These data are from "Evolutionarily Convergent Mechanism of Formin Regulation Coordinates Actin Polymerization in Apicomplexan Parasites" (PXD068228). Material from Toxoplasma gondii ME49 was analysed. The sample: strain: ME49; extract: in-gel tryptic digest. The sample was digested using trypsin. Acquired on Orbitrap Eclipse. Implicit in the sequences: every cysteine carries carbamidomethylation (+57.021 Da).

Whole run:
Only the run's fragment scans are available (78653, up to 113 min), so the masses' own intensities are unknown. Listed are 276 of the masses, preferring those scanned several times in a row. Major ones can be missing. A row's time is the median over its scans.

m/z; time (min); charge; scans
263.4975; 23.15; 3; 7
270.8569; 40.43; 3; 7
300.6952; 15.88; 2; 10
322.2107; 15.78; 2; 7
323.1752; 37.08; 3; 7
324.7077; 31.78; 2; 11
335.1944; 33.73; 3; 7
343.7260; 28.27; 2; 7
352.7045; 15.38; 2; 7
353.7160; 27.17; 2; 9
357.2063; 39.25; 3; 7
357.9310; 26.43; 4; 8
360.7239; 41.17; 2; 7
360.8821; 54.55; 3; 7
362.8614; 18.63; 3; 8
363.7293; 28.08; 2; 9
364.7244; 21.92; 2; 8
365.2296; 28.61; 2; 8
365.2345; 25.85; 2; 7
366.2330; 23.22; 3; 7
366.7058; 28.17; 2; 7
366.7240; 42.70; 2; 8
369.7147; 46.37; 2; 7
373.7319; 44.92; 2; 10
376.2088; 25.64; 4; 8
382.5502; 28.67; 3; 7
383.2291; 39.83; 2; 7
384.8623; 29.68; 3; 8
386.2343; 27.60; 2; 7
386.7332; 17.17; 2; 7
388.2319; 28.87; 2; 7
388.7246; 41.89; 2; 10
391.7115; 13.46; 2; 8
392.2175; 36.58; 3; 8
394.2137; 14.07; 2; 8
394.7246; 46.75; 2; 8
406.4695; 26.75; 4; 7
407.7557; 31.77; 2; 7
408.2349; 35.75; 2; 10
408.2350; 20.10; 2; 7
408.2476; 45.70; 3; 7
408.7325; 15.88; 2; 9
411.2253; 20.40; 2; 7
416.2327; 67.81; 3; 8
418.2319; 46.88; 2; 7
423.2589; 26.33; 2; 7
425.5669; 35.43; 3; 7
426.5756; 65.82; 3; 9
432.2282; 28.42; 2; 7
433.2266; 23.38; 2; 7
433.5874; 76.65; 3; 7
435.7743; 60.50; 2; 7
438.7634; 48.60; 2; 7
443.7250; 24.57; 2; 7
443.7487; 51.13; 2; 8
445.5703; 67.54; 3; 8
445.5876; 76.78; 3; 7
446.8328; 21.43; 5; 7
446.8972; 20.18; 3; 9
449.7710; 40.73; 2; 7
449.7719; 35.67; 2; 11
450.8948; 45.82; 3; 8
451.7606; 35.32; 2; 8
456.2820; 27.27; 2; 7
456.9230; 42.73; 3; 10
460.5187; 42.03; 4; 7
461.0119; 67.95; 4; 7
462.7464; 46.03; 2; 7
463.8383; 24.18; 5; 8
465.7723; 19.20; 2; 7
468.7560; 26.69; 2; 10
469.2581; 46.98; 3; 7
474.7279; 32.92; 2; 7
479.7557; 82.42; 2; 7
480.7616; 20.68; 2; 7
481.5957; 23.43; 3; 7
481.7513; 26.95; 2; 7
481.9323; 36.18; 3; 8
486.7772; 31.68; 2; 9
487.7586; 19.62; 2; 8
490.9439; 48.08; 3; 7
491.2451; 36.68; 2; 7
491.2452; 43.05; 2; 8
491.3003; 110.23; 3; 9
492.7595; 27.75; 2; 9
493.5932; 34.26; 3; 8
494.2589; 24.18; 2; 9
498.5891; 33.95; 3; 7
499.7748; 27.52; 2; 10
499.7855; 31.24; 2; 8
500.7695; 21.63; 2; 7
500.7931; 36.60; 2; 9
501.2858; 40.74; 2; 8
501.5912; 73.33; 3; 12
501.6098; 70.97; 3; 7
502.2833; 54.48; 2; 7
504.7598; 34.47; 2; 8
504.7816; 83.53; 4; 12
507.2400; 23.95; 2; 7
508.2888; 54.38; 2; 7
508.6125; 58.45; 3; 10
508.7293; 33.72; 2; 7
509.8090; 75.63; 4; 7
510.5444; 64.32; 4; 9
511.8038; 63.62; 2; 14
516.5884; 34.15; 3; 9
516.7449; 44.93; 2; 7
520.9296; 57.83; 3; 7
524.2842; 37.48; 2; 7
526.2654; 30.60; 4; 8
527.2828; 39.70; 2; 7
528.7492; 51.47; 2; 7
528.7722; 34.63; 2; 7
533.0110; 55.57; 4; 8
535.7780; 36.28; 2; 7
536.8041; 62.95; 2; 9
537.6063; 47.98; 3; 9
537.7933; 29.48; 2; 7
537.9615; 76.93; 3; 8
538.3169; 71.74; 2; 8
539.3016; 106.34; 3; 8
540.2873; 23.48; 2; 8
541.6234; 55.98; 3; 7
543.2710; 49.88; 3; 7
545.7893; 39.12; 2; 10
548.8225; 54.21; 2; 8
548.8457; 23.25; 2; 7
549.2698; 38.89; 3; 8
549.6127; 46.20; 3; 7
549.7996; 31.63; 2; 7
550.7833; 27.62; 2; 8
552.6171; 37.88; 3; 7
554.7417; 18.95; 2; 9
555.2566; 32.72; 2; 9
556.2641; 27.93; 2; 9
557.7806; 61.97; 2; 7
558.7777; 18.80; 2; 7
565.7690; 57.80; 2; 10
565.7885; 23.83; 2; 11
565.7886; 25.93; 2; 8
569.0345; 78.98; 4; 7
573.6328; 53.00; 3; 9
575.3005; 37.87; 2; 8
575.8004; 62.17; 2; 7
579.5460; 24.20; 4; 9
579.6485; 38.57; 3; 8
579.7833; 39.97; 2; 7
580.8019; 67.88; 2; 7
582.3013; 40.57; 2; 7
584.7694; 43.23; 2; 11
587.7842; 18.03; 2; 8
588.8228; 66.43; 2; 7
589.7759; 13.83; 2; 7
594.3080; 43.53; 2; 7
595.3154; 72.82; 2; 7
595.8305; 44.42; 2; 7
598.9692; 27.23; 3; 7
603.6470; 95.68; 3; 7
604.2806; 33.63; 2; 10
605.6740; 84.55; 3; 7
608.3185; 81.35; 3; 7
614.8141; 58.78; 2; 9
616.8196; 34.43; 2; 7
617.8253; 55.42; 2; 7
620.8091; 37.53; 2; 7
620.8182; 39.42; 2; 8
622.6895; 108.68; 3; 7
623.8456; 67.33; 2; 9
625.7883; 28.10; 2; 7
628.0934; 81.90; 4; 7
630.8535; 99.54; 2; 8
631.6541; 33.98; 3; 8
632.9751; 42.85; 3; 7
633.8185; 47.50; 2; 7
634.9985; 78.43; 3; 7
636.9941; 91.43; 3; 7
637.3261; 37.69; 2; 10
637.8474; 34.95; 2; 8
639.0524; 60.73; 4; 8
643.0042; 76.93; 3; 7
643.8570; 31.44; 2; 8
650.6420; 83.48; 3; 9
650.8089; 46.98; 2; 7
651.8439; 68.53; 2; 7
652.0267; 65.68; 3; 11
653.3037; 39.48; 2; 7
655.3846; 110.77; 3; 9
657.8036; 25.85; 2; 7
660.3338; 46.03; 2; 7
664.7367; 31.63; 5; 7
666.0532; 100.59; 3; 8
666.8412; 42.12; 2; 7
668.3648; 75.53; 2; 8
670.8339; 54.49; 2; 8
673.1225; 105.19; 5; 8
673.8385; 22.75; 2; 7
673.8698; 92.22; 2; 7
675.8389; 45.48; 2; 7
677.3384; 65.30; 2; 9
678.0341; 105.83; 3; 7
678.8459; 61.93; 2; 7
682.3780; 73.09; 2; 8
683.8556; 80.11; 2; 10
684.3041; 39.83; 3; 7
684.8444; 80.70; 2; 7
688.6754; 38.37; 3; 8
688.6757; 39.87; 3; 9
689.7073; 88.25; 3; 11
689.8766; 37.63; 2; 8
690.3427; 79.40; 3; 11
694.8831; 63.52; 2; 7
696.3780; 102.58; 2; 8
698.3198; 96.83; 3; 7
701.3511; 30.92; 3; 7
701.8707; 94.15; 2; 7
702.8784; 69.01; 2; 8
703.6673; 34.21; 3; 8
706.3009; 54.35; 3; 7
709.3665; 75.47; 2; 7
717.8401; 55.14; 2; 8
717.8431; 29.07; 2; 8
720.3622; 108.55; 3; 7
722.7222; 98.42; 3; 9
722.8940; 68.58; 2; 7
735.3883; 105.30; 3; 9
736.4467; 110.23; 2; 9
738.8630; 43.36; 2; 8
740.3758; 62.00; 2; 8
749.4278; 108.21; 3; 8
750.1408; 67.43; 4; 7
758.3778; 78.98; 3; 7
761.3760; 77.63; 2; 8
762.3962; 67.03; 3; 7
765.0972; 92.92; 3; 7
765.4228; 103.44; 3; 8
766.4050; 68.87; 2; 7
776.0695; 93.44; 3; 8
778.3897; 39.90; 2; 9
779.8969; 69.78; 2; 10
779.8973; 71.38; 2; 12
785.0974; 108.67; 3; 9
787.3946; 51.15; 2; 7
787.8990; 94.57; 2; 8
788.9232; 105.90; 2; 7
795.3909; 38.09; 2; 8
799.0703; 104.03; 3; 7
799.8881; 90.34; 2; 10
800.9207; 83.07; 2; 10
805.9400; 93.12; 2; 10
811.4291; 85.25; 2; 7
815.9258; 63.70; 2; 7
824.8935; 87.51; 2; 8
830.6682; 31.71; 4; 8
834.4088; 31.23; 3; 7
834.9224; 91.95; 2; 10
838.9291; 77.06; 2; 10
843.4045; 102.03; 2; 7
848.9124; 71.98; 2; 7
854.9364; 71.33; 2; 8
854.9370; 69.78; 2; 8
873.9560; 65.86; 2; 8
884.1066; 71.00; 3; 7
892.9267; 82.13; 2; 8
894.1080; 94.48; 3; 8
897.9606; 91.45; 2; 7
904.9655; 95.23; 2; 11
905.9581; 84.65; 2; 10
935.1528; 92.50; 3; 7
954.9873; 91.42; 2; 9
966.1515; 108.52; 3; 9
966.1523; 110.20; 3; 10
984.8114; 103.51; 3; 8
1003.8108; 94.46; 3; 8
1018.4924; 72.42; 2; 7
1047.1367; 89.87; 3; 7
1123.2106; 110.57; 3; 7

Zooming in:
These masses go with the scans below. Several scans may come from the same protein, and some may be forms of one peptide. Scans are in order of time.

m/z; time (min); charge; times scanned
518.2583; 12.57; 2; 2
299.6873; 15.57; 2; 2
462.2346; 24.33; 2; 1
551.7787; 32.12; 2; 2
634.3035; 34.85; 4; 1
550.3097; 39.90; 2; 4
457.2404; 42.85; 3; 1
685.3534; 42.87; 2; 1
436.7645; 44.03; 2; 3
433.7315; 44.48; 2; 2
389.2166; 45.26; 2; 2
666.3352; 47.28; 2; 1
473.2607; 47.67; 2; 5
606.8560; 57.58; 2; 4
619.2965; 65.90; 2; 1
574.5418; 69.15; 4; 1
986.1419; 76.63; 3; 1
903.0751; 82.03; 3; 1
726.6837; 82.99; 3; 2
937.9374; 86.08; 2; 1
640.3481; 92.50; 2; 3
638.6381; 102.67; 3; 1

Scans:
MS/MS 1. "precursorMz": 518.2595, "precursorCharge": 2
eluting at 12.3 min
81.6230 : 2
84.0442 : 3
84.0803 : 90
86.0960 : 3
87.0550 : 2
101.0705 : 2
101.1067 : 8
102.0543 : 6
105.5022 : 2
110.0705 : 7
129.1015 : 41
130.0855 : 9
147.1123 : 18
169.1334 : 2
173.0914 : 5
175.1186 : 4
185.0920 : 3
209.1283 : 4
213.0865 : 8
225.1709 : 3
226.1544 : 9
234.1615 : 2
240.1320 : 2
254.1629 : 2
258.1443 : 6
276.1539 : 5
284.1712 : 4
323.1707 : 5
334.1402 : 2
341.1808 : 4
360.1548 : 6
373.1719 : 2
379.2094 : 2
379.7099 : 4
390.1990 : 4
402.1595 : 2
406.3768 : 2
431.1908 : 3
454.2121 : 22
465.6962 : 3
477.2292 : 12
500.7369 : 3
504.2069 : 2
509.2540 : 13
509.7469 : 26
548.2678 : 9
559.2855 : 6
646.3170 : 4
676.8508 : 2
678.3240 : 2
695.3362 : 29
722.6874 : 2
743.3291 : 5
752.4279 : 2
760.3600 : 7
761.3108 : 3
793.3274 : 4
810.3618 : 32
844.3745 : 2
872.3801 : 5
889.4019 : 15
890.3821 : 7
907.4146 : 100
Peak assignments:
m/z 907.41: y8
m/z 84.08: immonium K-NH3
m/z 129.10: y1-H2O
m/z 810.36: y7
m/z 695.34: y6
m/z 509.75: prec-NH3 2+
m/z 454.21: y8 2+
m/z 147.11: y1
m/z 889.40: b8
m/z 509.25: prec-H2O 2+
m/z 477.23: y4
m/z 548.27: y5
m/z 130.09: y1-NH3
m/z 226.15: b2
m/z 213.09: internal PD
m/z 101.11: a1
m/z 760.36: b7
m/z 890.38: y8-NH3
m/z 258.14: y2-H2O
m/z 102.05: immonium E
m/z 559.29: b5
m/z 360.15: internal PDF
m/z 323.17: b3-H2O
m/z 276.15: y2
m/z 743.33: b7-NH3
m/z 872.38: b8-NH3
m/z 390.20: y3
m/z 209.13: b2-NH3
m/z 646.32: b6
m/z 341.18: b3
m/z 793.33: y7-NH3
m/z 431.19: internal PDFA
m/z 185.09: internal PD-CO
m/z 84.04: immonium E-H2O
m/z 402.16: internal ASNE
m/z 87.06: immonium N
m/z 373.17: y3-NH3
m/z 334.14: internal DFA
Match: KPDFASNEK
Posterior probability: 99%

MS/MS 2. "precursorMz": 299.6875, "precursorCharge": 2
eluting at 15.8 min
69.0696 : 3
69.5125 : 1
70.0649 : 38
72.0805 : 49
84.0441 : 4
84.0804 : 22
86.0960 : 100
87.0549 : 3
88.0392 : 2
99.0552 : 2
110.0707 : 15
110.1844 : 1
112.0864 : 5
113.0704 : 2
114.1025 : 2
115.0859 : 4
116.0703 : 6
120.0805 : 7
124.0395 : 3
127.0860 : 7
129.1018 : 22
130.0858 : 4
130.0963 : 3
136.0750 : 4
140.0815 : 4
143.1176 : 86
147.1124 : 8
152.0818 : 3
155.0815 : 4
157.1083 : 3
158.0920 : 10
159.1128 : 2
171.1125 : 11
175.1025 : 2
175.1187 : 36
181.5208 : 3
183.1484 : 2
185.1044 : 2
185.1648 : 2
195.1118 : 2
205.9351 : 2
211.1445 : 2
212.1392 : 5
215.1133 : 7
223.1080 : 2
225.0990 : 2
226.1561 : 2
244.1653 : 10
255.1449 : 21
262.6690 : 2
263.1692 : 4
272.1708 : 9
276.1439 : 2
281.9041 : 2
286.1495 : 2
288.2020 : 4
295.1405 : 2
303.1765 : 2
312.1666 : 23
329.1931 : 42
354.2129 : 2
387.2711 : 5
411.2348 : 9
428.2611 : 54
Peak assignments: no ion series assigned
Match: none found

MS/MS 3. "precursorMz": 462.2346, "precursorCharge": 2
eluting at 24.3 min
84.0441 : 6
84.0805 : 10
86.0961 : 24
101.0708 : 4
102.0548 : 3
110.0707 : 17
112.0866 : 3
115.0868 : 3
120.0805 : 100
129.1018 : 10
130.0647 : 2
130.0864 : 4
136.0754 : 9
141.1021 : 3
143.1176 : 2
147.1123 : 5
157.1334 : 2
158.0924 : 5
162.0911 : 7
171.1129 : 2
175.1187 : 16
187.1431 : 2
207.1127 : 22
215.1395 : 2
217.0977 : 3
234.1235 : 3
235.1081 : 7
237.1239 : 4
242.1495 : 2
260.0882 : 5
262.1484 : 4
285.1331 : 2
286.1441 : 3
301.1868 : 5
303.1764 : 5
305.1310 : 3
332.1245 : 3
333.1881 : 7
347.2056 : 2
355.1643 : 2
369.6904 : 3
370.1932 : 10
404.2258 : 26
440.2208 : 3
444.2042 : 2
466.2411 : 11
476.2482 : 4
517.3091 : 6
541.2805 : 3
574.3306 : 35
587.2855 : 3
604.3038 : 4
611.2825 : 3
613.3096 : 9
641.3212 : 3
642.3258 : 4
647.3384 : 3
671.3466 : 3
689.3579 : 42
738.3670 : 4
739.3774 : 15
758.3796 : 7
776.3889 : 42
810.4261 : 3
Peak assignments:
m/z 120.08: immonium F
m/z 776.39: y8
m/z 689.36: y7
m/z 574.33: y6
m/z 404.23: y4
m/z 86.10: immonium L/I
m/z 207.11: a2
m/z 175.12: y1
m/z 333.19: y3
m/z 758.38: y8-H2O
m/z 235.11: b2
m/z 517.31: y5
m/z 260.09: internal SDG
m/z 158.09: y1-NH3
m/z 262.15: y2
m/z 112.09: immonium R-NH3
m/z 671.35: y7-H2O
m/z 332.12: b3-H2O
m/z 217.10: b2-H2O
m/z 171.11: internal GL
m/z 242.15: internal GLA
m/z 143.12: internal GL-CO
Match: FSDGLAASR
Posterior probability: 99%

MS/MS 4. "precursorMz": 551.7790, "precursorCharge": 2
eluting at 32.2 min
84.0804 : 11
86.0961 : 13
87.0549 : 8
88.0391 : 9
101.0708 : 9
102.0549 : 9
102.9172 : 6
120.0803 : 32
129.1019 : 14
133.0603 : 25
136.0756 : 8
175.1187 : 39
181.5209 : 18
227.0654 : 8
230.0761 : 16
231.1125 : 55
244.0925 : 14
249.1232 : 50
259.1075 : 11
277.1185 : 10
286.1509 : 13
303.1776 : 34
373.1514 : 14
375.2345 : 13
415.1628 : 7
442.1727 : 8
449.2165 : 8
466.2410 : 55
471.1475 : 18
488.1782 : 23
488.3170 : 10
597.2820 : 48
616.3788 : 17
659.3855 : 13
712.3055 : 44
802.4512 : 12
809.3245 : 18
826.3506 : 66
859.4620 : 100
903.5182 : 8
Peak assignments:
m/z 859.46: y8
m/z 175.12: y1
m/z 616.38: y5
m/z 244.09: b2
m/z 375.23: y3
m/z 86.10: immonium L/I
m/z 488.32: y4
m/z 102.05: immonium E
m/z 101.07: immonium Q
m/z 88.04: a1
m/z 227.07: b2-NH3
Match: DQGGEQLSLR
Posterior probability: 99%
Likely co-fragmented peptide: EFNDMYQR, 2+, precursor 551.74. Ions: b2 277.12, y2 303.18, y3 466.24, y4 597.28, y5 712.31, y6 826.35

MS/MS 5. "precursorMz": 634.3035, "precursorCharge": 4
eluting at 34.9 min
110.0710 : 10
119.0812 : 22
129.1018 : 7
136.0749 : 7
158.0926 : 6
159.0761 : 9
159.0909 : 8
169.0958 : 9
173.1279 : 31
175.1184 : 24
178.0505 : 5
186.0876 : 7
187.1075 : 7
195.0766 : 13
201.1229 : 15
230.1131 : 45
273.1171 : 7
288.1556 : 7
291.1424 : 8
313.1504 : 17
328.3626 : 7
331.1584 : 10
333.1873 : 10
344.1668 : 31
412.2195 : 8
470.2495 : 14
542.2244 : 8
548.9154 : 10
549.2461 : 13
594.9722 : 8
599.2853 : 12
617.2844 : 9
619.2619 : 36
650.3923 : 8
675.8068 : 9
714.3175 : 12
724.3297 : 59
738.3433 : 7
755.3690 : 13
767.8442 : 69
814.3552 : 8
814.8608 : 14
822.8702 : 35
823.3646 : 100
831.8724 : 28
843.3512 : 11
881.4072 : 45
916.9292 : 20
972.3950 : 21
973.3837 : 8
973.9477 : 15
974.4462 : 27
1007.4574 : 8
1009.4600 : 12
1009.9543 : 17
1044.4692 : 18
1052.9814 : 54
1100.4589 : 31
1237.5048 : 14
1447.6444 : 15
Peak assignments:
m/z 823.36: y14-NH3 2+
m/z 767.84: y13 2+
m/z 724.33: y12 2+
m/z 1052.98: y19 2+
m/z 230.11: b2
m/z 881.41: y15 2+
m/z 619.26: y10 2+
m/z 822.87: y14-H2O 2+
m/z 173.13: internal TV-CO
m/z 1100.46: y9
m/z 831.87: y14 2+
m/z 974.45: y17 2+ M+1
m/z 175.12: y1
m/z 972.40: y8
m/z 916.93: y16 2+
m/z 1044.47: y19-NH3 2+
m/z 313.15: b3-H2O
m/z 1009.95: y18 2+ M+1
m/z 1447.64: y12
m/z 973.95: y17 2+
m/z 201.12: internal TV
m/z 1237.50: y10
m/z 470.25: y4
m/z 755.37: b8-H2O
m/z 714.32: y6
m/z 599.29: y5
m/z 1009.46: y18 2+
m/z 843.35: y7
m/z 333.19: y3
m/z 110.07: immonium H
m/z 331.16: b3
m/z 675.81: y11 2+
m/z 159.08: internal SA
m/z 169.10: internal VS-H2O
m/z 291.14: y5-H2O 2+
m/z 412.22: b4-H2O
m/z 542.22: y9-NH3 2+
m/z 186.09: internal AN
m/z 273.12: internal SAN
m/z 288.16: internal TVS
m/z 187.11: internal VS
m/z 158.09: y1-NH3
Match: TQTVSANAVQSPLHQEEDEHSAR
Posterior probability: 99%

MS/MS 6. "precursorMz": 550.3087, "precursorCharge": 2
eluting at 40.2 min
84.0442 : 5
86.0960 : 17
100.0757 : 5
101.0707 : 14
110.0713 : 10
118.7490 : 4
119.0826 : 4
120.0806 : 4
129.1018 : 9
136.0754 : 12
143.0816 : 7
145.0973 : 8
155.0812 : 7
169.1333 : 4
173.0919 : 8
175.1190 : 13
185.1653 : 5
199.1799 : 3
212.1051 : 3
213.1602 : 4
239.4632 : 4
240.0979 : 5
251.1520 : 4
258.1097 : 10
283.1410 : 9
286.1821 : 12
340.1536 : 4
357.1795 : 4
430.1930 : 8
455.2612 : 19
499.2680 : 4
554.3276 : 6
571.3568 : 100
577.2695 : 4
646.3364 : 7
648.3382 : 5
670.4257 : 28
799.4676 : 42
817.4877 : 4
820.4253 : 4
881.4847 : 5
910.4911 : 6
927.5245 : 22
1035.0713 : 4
Peak assignments:
m/z 571.36: y5
m/z 799.47: y7
m/z 670.43: y6
m/z 927.52: y8
m/z 455.26: y8-H2O 2+
m/z 86.10: immonium L/I
m/z 101.07: immonium Q
m/z 175.12: y1
m/z 286.18: y5 2+
m/z 258.11: internal QE
m/z 283.14: b3-H2O
m/z 145.10: a2
m/z 173.09: b2
m/z 430.19: b4
m/z 155.08: b2-H2O
m/z 554.33: y5-NH3
m/z 910.49: y8-NH3
m/z 185.17: internal LV-CO
m/z 84.04: immonium E-H2O
m/z 240.10: internal QE-H2O
m/z 357.18: internal QEV
m/z 213.16: internal LV
Match: ATQEVPSLVR
Posterior probability: 99%

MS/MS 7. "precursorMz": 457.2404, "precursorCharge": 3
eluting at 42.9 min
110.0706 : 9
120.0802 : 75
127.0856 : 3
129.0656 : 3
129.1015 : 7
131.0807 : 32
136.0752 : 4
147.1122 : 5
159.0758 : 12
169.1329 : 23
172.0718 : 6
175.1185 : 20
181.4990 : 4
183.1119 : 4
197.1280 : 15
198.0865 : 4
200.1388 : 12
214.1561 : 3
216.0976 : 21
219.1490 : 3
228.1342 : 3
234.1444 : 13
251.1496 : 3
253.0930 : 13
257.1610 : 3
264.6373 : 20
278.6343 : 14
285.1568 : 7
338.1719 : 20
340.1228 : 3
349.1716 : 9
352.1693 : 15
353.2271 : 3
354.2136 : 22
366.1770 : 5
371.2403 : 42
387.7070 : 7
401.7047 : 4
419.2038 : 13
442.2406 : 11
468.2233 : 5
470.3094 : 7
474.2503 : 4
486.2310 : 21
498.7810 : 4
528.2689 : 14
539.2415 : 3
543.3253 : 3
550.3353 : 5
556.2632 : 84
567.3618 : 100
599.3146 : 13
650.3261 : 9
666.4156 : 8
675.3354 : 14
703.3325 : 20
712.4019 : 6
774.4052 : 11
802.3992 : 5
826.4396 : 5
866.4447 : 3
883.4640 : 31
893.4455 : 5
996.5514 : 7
Peak assignments:
m/z 131.08: a2
m/z 883.46: y8
m/z 486.23: y4
m/z 234.14: y2
m/z 599.31: y5
m/z 159.08: b2
m/z 442.24: y8 2+
m/z 110.07: immonium H
m/z 349.17: y3
m/z 129.10: y1-H2O
m/z 996.55: y9
m/z 285.16: internal NIG
m/z 712.40: y6
m/z 826.44: y7
m/z 147.11: y1
m/z 468.22: y4-H2O
m/z 366.18: internal LHD
m/z 498.78: y9 2+
m/z 866.44: y8-NH3
m/z 340.12: internal HDS
Match: SATNIGNLLHDSK
Posterior probability: 99%
Likely co-fragmented peptide: FRDHFVPVPVR, 3+, precursor 456.92. Ions: y1 175.12, y3 371.24, b3 419.20, y4 470.31, b4 556.26, y5 567.36, b5 703.33, b6 802.40

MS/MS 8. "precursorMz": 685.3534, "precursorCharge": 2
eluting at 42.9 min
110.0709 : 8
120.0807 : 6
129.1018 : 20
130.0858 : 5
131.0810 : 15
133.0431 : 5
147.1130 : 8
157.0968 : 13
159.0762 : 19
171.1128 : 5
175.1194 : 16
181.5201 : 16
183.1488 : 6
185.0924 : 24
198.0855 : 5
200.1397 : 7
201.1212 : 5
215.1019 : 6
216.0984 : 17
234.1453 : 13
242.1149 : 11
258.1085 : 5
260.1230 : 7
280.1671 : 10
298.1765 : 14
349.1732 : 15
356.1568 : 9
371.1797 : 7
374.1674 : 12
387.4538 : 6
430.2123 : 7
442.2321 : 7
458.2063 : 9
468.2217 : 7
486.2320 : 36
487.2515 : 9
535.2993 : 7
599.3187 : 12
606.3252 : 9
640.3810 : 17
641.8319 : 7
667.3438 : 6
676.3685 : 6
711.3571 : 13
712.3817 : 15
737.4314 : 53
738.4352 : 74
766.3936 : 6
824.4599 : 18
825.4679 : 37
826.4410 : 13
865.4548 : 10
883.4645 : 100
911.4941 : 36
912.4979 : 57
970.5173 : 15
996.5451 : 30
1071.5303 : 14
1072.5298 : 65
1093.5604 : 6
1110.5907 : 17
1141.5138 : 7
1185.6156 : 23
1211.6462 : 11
Same neutral mass as scan 7, in a different charge state and at about the same time. The peaks in common include that scan's y2, y3, y4, y5, y7, y8, y8 2+ and y9.
Peak assignments:
m/z 883.46: y8
m/z 486.23: y4
m/z 996.55: y9
m/z 129.10: y1-H2O
m/z 159.08: b2
m/z 1110.59: y10
m/z 131.08: a2
m/z 349.17: y3
m/z 234.15: y2
m/z 826.44: y7
m/z 374.17: b4
m/z 599.32: y5
m/z 242.11: b3-H2O
m/z 1211.65: y11
m/z 865.45: y8-H2O
m/z 606.33: y11 2+
m/z 487.25: b5
m/z 356.16: b4-H2O
m/z 110.07: immonium H
m/z 147.11: y1
m/z 641.83: y12 2+
m/z 260.12: b3
m/z 442.23: y8 2+
m/z 468.22: y4-H2O
m/z 1093.56: y10-NH3
m/z 130.09: y1-NH3
Match: SATNIGNLLHDSK
Posterior probability: 90%
Likely co-fragmented peptide: SPLCSSPPPSLAR, 2+, precursor 684.85. Ions: y1 175.12, b2 185.09, b3 298.18, b4 458.21, y6 640.38, y7 737.43, y8 824.46, y9 911.49, y10 1071.53

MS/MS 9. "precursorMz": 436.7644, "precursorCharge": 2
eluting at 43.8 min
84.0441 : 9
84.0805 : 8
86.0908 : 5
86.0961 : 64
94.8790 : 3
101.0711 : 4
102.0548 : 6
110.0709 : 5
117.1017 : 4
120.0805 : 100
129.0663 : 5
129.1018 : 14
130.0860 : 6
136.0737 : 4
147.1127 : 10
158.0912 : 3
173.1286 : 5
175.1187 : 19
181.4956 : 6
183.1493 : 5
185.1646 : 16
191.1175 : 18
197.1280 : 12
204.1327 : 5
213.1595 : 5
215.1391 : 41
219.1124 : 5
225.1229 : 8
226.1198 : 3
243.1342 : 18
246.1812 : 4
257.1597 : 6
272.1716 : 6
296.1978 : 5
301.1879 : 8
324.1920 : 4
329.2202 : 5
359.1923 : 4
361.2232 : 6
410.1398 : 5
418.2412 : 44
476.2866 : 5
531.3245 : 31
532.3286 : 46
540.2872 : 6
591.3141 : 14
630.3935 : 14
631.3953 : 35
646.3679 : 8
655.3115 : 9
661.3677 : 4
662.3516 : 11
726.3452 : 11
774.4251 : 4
Peak assignments:
m/z 86.10: immonium L/I
m/z 418.24: y4
m/z 215.14: a2
m/z 531.32: y5
m/z 175.12: y1
m/z 243.13: b2
m/z 630.39: y6
m/z 84.04: immonium E-H2O
m/z 225.12: b2-H2O
m/z 102.05: a1
m/z 257.16: y2-NH3
m/z 361.22: y3
m/z 324.19: b3-H2O
m/z 158.09: y1-NH3
Match: ELVLGSVR
Posterior probability: 99%

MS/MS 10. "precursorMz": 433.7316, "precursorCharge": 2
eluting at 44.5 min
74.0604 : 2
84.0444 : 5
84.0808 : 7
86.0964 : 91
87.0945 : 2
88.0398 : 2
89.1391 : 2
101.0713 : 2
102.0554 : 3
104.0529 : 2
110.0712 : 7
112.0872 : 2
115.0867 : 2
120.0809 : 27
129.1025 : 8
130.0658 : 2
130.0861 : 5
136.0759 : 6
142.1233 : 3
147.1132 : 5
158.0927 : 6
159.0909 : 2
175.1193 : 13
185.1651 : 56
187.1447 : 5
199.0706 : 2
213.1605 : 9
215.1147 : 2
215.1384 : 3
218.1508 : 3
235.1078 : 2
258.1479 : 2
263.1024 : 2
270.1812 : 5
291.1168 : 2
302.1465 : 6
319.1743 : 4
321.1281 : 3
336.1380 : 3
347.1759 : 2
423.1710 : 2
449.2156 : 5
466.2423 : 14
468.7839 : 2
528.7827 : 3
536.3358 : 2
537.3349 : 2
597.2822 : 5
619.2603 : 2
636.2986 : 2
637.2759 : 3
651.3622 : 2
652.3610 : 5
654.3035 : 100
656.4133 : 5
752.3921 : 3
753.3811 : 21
Peak assignments:
m/z 654.30: y6
m/z 86.10: immonium L/I
m/z 185.17: a2
m/z 120.08: immonium F
m/z 466.24: y4
m/z 175.12: y1
m/z 213.16: b2
m/z 302.15: y3-NH3
m/z 158.09: y1-NH3
m/z 270.18: b3
m/z 449.22: y4-NH3
m/z 597.28: y5
m/z 319.17: y3
m/z 336.14: internal GMF
m/z 637.28: y6-NH3
m/z 112.09: immonium R-NH3
m/z 636.30: y6-H2O
m/z 235.11: internal FS
m/z 423.17: internal GMFS
m/z 215.11: y2-NH3
m/z 104.05: immonium M
Match: LVGMFSGR
Posterior probability: 99%

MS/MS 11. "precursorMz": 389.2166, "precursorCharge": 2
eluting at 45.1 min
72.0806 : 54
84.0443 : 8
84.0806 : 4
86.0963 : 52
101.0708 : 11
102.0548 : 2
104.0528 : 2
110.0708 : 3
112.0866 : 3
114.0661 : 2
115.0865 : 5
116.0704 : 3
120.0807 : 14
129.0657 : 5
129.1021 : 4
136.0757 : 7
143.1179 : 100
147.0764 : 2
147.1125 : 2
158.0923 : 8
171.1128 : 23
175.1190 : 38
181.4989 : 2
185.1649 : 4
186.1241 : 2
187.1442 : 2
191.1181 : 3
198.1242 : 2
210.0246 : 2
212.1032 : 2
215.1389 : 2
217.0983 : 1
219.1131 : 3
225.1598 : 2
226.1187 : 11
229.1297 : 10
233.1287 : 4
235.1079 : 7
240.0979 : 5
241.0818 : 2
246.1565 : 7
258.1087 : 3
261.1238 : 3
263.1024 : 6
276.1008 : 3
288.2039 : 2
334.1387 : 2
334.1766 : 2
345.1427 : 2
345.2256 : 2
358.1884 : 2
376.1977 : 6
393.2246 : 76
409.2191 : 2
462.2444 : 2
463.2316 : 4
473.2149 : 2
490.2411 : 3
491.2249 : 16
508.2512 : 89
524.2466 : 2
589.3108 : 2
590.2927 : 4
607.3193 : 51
Peak assignments:
m/z 143.12: a2
m/z 508.25: y4
m/z 393.22: y3
m/z 72.08: immonium V
m/z 86.10: immonium L/I
m/z 607.32: y5
m/z 175.12: y1
m/z 171.11: b2
m/z 491.22: y4-NH3
m/z 120.08: immonium F
m/z 229.13: y2-NH3
m/z 158.09: y1-NH3
m/z 235.11: internal DF-CO
m/z 246.16: y2
m/z 263.10: internal DF
m/z 376.20: y3-NH3
m/z 590.29: y5-NH3
m/z 112.09: immonium R-NH3
m/z 191.12: internal FA-CO
m/z 490.24: y4-H2O
m/z 219.11: internal FA
m/z 334.14: internal DFA
m/z 589.31: y5-H2O
Match: GLVDFAR
Posterior probability: 90%

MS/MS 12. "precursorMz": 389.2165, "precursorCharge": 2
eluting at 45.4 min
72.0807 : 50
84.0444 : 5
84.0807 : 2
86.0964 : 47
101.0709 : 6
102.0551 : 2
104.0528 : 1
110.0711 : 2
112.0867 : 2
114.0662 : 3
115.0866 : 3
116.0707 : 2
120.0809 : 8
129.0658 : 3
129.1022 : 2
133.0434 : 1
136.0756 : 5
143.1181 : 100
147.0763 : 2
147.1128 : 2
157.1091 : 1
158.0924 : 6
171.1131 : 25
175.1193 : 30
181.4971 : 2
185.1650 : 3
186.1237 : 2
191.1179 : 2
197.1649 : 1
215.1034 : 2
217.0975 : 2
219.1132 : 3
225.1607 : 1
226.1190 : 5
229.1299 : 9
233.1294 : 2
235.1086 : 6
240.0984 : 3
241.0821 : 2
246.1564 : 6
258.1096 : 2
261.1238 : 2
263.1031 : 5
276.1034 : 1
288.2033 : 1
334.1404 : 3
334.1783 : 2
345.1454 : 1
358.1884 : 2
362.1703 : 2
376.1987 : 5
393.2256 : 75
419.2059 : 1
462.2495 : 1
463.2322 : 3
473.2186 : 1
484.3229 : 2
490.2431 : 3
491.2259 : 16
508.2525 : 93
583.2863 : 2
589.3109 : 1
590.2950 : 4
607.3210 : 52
The same precursor as scan 11 and at about the same time. Shared peaks include scan 11's b2, y1, y2, y3, y4 and y5.
Peak assignments:
m/z 143.12: a2
m/z 508.25: y4
m/z 393.23: y3
m/z 607.32: y5
m/z 72.08: immonium V
m/z 86.10: immonium L/I
m/z 175.12: y1
m/z 171.11: b2
m/z 491.23: y4-NH3
m/z 229.13: y2-NH3
m/z 120.08: immonium F
m/z 158.09: y1-NH3
m/z 246.16: y2
m/z 235.11: internal DF-CO
m/z 263.10: internal DF
m/z 376.20: y3-NH3
m/z 590.30: y5-NH3
m/z 219.11: internal FA
m/z 490.24: y4-H2O
m/z 334.14: internal DFA
m/z 112.09: immonium R-NH3
m/z 191.12: internal FA-CO
m/z 215.10: internal VD
m/z 362.17: internal VDF
m/z 589.31: y5-H2O
m/z 157.11: y1-H2O
Match: GLVDFAR
Posterior probability: 85%

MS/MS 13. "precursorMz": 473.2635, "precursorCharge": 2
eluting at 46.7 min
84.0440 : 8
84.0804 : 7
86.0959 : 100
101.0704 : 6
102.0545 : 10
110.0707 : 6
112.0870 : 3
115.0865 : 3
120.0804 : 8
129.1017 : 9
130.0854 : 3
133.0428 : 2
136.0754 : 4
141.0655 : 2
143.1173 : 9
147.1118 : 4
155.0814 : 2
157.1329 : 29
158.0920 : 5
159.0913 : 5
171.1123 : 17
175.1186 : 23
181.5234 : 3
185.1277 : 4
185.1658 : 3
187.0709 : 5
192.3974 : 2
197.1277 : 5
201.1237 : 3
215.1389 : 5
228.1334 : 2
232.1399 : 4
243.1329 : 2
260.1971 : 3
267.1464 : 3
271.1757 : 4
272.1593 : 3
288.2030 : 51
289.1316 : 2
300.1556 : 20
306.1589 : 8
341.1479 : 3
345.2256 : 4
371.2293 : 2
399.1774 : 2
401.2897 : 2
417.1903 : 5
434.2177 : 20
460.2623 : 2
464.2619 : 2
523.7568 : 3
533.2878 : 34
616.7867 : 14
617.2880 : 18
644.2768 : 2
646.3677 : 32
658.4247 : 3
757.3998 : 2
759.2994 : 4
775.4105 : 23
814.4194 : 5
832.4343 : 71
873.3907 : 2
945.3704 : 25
Peak assignments:
m/z 86.10: immonium L/I
m/z 832.43: y7
m/z 533.29: y4
m/z 646.37: y5
m/z 175.12: y1
m/z 775.41: y6
m/z 300.16: b3
m/z 434.22: y3
m/z 171.11: b2
m/z 102.05: immonium E
m/z 143.12: a2
m/z 84.04: immonium E-H2O
m/z 306.16: y2
m/z 101.07: immonium Q
m/z 158.09: y1-NH3
m/z 187.07: internal GE
m/z 814.42: y7-H2O
m/z 215.14: internal EL-CO
m/z 417.19: y3-NH3
m/z 112.09: immonium R-NH3
m/z 272.16: a3
m/z 267.15: y4 2+
m/z 289.13: y2-NH3
m/z 243.13: internal EL
m/z 464.26: prec-H2O 2+
m/z 757.40: y6-H2O
m/z 228.13: internal VQ
Match: LGELVQMR
Posterior probability: 99%

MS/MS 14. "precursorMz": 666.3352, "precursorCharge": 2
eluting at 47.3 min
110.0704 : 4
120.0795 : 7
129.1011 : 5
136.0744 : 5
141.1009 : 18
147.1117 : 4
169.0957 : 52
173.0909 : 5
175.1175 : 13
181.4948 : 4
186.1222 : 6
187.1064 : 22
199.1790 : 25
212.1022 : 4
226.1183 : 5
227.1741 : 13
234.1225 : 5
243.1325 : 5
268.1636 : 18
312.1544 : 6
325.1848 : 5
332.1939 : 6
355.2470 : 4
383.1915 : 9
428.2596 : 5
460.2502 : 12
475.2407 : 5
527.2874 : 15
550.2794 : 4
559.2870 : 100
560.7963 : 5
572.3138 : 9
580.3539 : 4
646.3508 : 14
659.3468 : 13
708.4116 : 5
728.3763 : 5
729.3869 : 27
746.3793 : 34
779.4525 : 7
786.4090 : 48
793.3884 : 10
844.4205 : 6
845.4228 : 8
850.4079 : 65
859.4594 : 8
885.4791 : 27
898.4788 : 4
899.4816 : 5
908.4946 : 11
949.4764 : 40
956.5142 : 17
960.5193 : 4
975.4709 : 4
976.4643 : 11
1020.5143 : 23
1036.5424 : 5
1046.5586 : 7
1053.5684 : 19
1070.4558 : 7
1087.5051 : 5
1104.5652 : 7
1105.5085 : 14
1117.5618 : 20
Peak assignments:
m/z 559.29: y11 2+
m/z 850.41: y8
m/z 786.41: y8-CH4SO
m/z 949.48: y9
m/z 729.39: y7-CH4SO
m/z 885.48: y9-CH4SO
m/z 1020.51: y10
m/z 187.11: a2
m/z 1117.56: y11
m/z 1053.57: y11-CH4SO
m/z 268.16: internal VPA
m/z 956.51: y10-CH4SO
m/z 527.29: y11-CH4SO 2+
m/z 646.35: y6
m/z 175.12: y1
m/z 460.25: y4
m/z 793.39: y7
m/z 383.19: b4
m/z 312.15: b3
m/z 475.24: y9 2+
m/z 325.18: internal PAVG
m/z 550.28: y11-H2O 2+
Match: DVPAVGM(+15.99)SVGVER
Posterior probability: 99%
Likely co-fragmented peptide: VRVPQQAEQTLSSGSPVGR, 3+, precursor 666.02. Ions: b3 355.25, y4 428.26, y6 572.31, b5 580.35, y7 659.35, b6 708.41, y8 746.38, b7 779.45, y9 859.46, b8 908.49

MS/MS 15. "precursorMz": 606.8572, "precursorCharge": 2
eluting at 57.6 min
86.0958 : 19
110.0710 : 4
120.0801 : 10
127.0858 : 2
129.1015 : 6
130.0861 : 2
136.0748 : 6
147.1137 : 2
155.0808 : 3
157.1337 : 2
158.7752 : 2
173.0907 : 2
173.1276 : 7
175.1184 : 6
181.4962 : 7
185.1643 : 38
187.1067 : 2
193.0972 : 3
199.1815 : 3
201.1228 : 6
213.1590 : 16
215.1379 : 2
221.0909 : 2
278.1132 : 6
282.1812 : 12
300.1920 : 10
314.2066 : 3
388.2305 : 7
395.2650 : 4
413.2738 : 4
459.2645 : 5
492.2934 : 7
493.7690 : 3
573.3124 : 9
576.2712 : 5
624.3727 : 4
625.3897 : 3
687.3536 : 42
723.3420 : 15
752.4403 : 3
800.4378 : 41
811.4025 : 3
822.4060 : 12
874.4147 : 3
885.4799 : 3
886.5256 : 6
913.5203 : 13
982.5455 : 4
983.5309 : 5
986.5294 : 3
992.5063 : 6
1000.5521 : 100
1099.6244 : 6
Peak assignments:
m/z 1000.55: y10
m/z 687.35: y7
m/z 800.44: y8
m/z 185.16: a2
m/z 86.10: immonium L/I
m/z 213.16: b2
m/z 913.52: y9
m/z 282.18: b3-H2O
m/z 300.19: b3
m/z 573.31: y6
m/z 388.23: y4
m/z 173.13: internal SL-CO
m/z 175.12: y1
m/z 1099.62: y11
m/z 201.12: internal SL
m/z 983.53: y10-NH3
m/z 459.26: y5
m/z 413.27: b4
m/z 395.27: b4-H2O
m/z 982.55: y10-H2O
m/z 314.21: internal SLL
m/z 187.11: internal VS
Match: IVSLLNNAGGVR
Posterior probability: 99%

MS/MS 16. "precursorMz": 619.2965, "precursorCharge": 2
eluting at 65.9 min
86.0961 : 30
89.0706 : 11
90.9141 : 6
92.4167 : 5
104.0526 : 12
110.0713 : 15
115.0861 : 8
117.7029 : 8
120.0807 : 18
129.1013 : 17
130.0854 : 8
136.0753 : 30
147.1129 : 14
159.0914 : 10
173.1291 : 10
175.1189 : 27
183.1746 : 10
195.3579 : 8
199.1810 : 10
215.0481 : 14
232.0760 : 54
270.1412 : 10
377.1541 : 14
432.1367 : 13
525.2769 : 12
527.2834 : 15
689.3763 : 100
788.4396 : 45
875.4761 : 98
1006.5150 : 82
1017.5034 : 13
Peak assignments:
m/z 689.38: y6
m/z 875.48: y8
m/z 1006.52: y9
m/z 232.08: b2
m/z 788.44: y7
m/z 86.10: immonium L/I
m/z 175.12: y1
m/z 432.14: b4-H2O
m/z 104.05: immonium M
m/z 159.09: immonium W
Match: ACMSVAGSLWR
Posterior probability: 99%

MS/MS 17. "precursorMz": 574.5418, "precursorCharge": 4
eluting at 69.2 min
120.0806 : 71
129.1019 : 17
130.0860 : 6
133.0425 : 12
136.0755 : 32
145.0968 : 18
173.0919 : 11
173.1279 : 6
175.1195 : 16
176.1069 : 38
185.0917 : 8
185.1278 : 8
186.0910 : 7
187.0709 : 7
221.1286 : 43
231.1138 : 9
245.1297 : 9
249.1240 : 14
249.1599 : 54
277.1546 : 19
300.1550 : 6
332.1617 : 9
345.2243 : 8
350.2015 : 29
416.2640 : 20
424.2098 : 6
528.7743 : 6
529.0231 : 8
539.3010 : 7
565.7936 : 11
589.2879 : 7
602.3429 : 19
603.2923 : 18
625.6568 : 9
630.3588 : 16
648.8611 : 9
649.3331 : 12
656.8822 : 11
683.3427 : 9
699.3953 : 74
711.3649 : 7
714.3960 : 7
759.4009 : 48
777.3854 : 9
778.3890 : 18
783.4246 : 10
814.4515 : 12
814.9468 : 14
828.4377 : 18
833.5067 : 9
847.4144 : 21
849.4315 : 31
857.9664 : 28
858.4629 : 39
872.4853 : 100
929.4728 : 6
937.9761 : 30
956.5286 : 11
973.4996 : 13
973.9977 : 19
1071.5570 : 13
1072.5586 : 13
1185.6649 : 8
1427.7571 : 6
Peak assignments:
m/z 699.40: y6
m/z 120.08: immonium F
m/z 221.13: a2
m/z 858.46: y15 2+ M+1
m/z 849.43: y15-NH3 2+
m/z 937.98: y16 2+
m/z 350.20: y6 2+
m/z 857.97: y15 2+
m/z 847.41: b15 2+
m/z 416.26: y4
m/z 602.34: y5
m/z 974.00: y17 2+ M+1
m/z 145.10: internal TA-CO
m/z 828.44: y7
m/z 175.12: y1
m/z 814.95: y14 2+ M+1
m/z 249.12: b2
m/z 1072.56: y9 M+1
m/z 1071.56: y9
m/z 973.50: y17 2+
m/z 133.04: immonium C(cam)
m/z 649.33: y17 3+
m/z 814.45: y14 2+
m/z 173.09: internal TA
m/z 956.53: y8
m/z 656.88: y11 2+
m/z 231.11: b2-H2O
m/z 625.66: y16 3+
m/z 332.16: b3-H2O
m/z 345.22: y3
m/z 714.40: y12 2+
m/z 1427.76: y12
m/z 929.47: y16-NH3 2+
Match: FTTACSSIDKLDKEPWAAVR
Posterior probability: 99%

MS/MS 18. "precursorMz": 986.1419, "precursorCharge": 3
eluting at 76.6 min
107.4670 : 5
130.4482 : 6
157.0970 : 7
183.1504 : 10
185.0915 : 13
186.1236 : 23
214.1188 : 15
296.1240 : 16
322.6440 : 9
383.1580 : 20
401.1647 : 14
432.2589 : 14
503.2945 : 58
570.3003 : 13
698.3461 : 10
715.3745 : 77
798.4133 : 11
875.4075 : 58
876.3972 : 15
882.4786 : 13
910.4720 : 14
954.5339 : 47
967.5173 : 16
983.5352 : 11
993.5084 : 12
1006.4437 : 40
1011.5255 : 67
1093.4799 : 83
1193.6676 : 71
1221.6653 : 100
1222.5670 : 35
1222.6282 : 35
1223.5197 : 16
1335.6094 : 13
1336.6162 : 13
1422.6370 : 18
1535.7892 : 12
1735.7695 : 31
Peak assignments:
m/z 1221.67: b12
m/z 1093.48: y10
m/z 715.37: y7
m/z 1193.67: a12
m/z 1011.53: b10
m/z 503.29: y5
m/z 875.41: y8
m/z 1006.44: y9
m/z 1735.77: y16
m/z 186.12: a2
m/z 1422.64: y13
m/z 214.12: b2
m/z 432.26: y4
m/z 910.47: b9
m/z 401.16: internal PSES
m/z 185.09: internal PS
m/z 1336.62: y12 M+1
m/z 1335.61: y12
m/z 570.30: b5
m/z 882.48: a9
m/z 993.51: b10-H2O
m/z 983.54: a10
m/z 698.35: y7-NH3
m/z 157.10: internal PS-CO
Match: NVAERPGSVTPLPSESLESMCPDAGLSR
Posterior probability: 99%

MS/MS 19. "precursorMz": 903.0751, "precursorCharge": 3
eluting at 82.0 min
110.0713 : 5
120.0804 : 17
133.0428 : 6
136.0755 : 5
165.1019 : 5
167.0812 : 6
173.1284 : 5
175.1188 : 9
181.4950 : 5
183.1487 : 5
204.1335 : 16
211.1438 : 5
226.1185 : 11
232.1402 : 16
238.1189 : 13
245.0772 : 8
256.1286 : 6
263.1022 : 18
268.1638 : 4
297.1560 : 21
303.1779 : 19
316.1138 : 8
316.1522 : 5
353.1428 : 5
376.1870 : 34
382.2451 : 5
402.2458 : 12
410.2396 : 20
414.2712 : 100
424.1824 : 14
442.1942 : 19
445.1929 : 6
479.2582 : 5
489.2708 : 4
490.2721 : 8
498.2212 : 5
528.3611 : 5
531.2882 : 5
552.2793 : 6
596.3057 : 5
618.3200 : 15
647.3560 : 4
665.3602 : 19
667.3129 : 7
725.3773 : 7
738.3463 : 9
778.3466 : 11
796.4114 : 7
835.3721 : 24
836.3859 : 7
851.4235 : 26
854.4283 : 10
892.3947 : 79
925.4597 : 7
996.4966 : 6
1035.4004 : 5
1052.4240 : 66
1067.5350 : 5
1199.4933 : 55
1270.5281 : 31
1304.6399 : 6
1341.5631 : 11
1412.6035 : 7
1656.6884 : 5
Peak assignments:
m/z 892.39: y9
m/z 1052.42: y10
m/z 1199.49: y11
m/z 1270.53: y12
m/z 851.42: b9
m/z 835.37: y8
m/z 297.16: internal APQ
m/z 410.24: internal PQAI
m/z 442.19: b5
m/z 303.18: y3
m/z 120.08: immonium F
m/z 232.14: y2
m/z 618.32: y6
m/z 424.18: b5-H2O
m/z 402.25: y4
m/z 226.12: internal PQ
m/z 778.35: y7
m/z 1341.56: y13
m/z 738.35: b8
m/z 175.12: y1
m/z 316.11: internal DEA
m/z 245.08: internal DE
m/z 1412.60: y14
m/z 552.28: internal PSAPQA
m/z 133.04: immonium C(cam)
m/z 256.13: a3
m/z 445.19: internal SIDE
m/z 353.14: b4-H2O
m/z 316.15: internal SID
m/z 531.29: y5
m/z 1035.40: y10-NH3
Match: ADPSAPQAISIDEAAAFCGGCSEVAGR
Posterior probability: 99%

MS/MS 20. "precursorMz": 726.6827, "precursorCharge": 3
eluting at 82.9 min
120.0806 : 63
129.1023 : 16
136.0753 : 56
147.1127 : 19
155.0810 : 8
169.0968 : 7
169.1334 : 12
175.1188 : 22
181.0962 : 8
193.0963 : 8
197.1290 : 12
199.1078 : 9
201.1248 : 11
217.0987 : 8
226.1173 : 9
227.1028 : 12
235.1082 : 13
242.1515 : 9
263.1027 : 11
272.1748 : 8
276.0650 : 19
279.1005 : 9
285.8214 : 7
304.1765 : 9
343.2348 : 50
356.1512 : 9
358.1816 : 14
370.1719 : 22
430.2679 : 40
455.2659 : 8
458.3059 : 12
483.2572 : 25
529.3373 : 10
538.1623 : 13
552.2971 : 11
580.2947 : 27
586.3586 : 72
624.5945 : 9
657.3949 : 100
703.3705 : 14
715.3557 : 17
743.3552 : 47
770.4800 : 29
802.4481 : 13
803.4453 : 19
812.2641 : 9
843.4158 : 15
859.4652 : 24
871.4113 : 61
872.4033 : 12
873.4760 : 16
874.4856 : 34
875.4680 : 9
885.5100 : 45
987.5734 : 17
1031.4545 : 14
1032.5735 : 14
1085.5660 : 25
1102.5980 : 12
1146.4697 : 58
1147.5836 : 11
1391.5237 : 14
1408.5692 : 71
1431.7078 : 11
Peak assignments:
m/z 657.39: y7
m/z 586.36: y6
m/z 1408.57: b10
m/z 120.08: immonium F
m/z 871.41: b6
m/z 1146.47: b8
m/z 136.08: immonium Y
m/z 343.23: y3
m/z 743.36: b5
m/z 885.51: y9
m/z 430.27: y4
m/z 770.48: y8
m/z 580.29: b4
m/z 147.11: y1
m/z 276.07: internal CD
m/z 715.36: a5
m/z 129.10: y1-H2O
m/z 843.42: a6
m/z 1032.57: y10
m/z 1031.45: b7
m/z 235.11: internal DF-CO
m/z 538.16: internal CDFD
m/z 169.13: internal PV-CO
m/z 197.13: internal PV
m/z 263.10: internal DF
m/z 552.30: a4
m/z 529.34: y5
m/z 242.15: internal IAG
m/z 304.18: b2
Match: FREFYQCDFDIAGVSPVK
Posterior probability: 99%

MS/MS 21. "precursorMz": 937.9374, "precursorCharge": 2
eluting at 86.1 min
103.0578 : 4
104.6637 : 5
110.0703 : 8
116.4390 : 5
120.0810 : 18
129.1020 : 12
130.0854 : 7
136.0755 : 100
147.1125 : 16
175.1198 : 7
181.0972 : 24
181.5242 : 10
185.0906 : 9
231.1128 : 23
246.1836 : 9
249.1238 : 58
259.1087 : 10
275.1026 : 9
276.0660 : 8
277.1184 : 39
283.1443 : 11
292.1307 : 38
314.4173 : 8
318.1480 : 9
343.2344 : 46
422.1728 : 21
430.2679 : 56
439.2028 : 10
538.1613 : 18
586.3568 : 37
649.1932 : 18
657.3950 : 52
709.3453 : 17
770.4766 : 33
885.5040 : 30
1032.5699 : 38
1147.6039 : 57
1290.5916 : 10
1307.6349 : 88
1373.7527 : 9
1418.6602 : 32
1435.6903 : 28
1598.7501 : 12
Against scan 20, the neutral mass is about 303.17 Da lighter. Recurring here: scan 20's y1, y3, y4, y6, y7, y8, y9 and y10.
Peak assignments:
m/z 136.08: immonium Y
m/z 1307.63: y12
m/z 249.12: a2
m/z 1147.60: y11
m/z 430.27: y4
m/z 657.40: y7
m/z 343.23: y3
m/z 277.12: b2
m/z 292.13: internal YQ
m/z 1032.57: y10
m/z 586.36: y6
m/z 770.48: y8
m/z 1418.66: y13-NH3
m/z 885.50: y9
m/z 1435.69: y13
m/z 422.17: b3-H2O
m/z 120.08: immonium F
m/z 538.16: internal CDFD
m/z 709.35: y13-H2O 2+
m/z 147.11: y1
m/z 1598.75: y14
m/z 129.10: y1-H2O
m/z 1290.59: y12-NH3
m/z 259.11: b2-H2O
m/z 246.18: y2
m/z 185.09: internal SP
m/z 276.07: internal CD
m/z 130.09: y1-NH3
Match: EFYQCDFDIAGVSPVK
Posterior probability: 99%

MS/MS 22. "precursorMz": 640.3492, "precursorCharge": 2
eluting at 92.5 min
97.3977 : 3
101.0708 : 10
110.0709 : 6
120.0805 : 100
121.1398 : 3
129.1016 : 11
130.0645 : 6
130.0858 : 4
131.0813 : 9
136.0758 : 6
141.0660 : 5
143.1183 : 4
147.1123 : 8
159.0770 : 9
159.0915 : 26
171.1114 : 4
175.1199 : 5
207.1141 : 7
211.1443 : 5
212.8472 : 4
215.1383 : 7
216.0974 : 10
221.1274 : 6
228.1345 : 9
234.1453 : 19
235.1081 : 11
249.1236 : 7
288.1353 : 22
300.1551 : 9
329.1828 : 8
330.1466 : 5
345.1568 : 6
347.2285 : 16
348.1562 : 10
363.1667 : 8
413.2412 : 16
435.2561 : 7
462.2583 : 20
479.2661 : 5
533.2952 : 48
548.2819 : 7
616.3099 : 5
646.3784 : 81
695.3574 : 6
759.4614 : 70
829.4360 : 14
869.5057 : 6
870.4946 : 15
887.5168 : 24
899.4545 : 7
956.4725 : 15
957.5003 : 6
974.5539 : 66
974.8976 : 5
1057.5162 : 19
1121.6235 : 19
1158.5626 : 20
Peak assignments:
m/z 120.08: immonium F
m/z 646.38: y6
m/z 759.46: y7
m/z 974.55: y9
m/z 533.30: y5
m/z 887.52: y8
m/z 288.14: b3-H2O
m/z 462.26: y4
m/z 1121.62: y10
m/z 234.15: y2
m/z 413.24: internal IIAD
m/z 347.23: y3
m/z 870.49: y8-NH3
m/z 235.11: internal FS
m/z 129.10: y1-H2O
m/z 216.10: internal SQ
m/z 101.07: immonium Q
m/z 131.08: a2
m/z 159.08: b2
m/z 300.16: internal IAD
m/z 363.17: internal FSQ
m/z 329.18: internal SQI
m/z 147.11: y1
m/z 249.12: internal TF
m/z 435.26: y8-H2O 2+
m/z 207.11: internal FS-CO
m/z 221.13: internal TF-CO
m/z 345.16: internal FSQ-H2O
m/z 869.51: y8-H2O
m/z 616.31: b6-H2O
m/z 141.07: b2-H2O
m/z 479.27: y9-NH3 2+
m/z 130.09: y1-NH3
Match: GTFSQIIADLSK
Posterior probability: 99%
Likely co-fragmented peptide: GGIEFAWTTGGFFYHTK, 3+, precursor 640.31. Ions: b3 228.13, y4 548.28, y5 695.36, y9 1057.52, y10 1158.56

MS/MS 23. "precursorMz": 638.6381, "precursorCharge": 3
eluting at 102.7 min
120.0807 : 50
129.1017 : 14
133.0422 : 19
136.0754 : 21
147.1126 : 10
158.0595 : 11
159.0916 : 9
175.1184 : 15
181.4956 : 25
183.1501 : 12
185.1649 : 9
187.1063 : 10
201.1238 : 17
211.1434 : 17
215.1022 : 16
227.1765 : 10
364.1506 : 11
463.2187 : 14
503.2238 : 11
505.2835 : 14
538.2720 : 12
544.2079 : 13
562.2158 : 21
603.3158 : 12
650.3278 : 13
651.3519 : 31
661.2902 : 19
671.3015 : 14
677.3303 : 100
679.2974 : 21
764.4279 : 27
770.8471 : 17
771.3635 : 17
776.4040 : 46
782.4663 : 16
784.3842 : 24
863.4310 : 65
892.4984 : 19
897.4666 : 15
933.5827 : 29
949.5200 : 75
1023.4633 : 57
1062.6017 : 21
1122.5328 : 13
Peak assignments:
m/z 677.33: y6
m/z 863.43: y8
m/z 1023.46: y9
m/z 120.08: immonium F
m/z 776.40: y7
m/z 679.30: b6
m/z 562.22: b5-H2O
m/z 661.29: b6-H2O
m/z 133.04: immonium C(cam)
m/z 215.10: internal DV
m/z 129.10: y1-H2O
m/z 463.22: internal FTDV
m/z 505.28: y4
m/z 1122.53: y10
m/z 364.15: b3
m/z 503.22: y9-H2O 2+
m/z 147.11: y1
m/z 187.11: internal SV
Match: ESFTDVLVCSVGDNMLK
Posterior probability: 99%

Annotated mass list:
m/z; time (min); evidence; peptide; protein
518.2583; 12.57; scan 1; KPDFASNEK; Histidine--tRNA ligase, cytoplasmic (A0A125YMK6)
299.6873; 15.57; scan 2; unassigned; -
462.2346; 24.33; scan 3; FSDGLAASR; Histidine--tRNA ligase, cytoplasmic (A0A125YMK6)
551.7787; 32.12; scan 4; DQGGEQLSLR; Histidine--tRNA ligase, cytoplasmic (A0A125YMK6)
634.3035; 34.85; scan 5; TQTVSANAVQSPLHQEEDEHSAR; DNA/RNA non-specific endonuclease (S8FF13)
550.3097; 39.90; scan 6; ATQEVPSLVR; Histidine--tRNA ligase, cytoplasmic (A0A125YMK6)
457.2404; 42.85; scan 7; SATNIGNLLHDSK; Histidine--tRNA ligase, cytoplasmic (A0A125YMK6)
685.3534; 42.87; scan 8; SATNIGNLLHDSK; Histidine--tRNA ligase, cytoplasmic (A0A125YMK6)
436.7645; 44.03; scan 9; ELVLGSVR; Histidine--tRNA ligase, cytoplasmic (A0A125YMK6)
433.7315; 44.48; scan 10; LVGMFSGR; Histidine--tRNA ligase, cytoplasmic (A0A125YMK6)
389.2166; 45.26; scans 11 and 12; GLVDFAR; DNA/RNA non-specific endonuclease (S8FF13)
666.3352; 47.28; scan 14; DVPAVGM(+15.99)SVGVER; Histidine--tRNA ligase, cytoplasmic (A0A125YMK6)
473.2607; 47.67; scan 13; LGELVQMR; Histidine--tRNA ligase, cytoplasmic (A0A125YMK6)
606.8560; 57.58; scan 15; IVSLLNNAGGVR; Histidine--tRNA ligase, cytoplasmic (A0A125YMK6)
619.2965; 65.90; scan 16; ACMSVAGSLWR; Histidine--tRNA ligase, cytoplasmic (A0A125YMK6)
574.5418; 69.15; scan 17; FTTACSSIDKLDKEPWAAVR; Histidine--tRNA ligase, cytoplasmic (A0A125YMK6)
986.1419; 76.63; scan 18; NVAERPGSVTPLPSESLESMCPDAGLSR; Histidine--tRNA ligase, cytoplasmic (A0A125YMK6)
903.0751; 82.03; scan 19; ADPSAPQAISIDEAAAFCGGCSEVAGR; Histidine--tRNA ligase, cytoplasmic (A0A125YMK6)
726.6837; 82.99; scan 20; FREFYQCDFDIAGVSPVK; Histidine--tRNA ligase, cytoplasmic (A0A125YMK6)
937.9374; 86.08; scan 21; EFYQCDFDIAGVSPVK; Histidine--tRNA ligase, cytoplasmic (A0A125YMK6)
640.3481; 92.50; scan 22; GTFSQIIADLSK; Histidine--tRNA ligase, cytoplasmic (A0A125YMK6)
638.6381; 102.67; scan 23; ESFTDVLVCSVGDNMLK; Histidine--tRNA ligase, cytoplasmic (A0A125YMK6)

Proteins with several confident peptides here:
- Scans 1, 3, 4, 6, 7, 8, 9, 10, 13, 14, 15, 16, 17, 18, 19, 20, 21, 22 and 23: 18 peptides of Histidine--tRNA ligase, cytoplasmic (TGME49_280600, A0A125YMK6). These scans cover residues 221-232, 290-316, 365-377, 423-450, 563-571, 759-766, 804-813, 853-870, 919-938, 955-983, 1050-1070 and 1104-1141 of its 1252 residues.
- Scans 5, 11 and 12: 2 peptides of DNA/RNA non-specific endonuclease (TGME49_208710, S8FF13). These scans cover residues 775-781 and 894-916 of its 991 residues.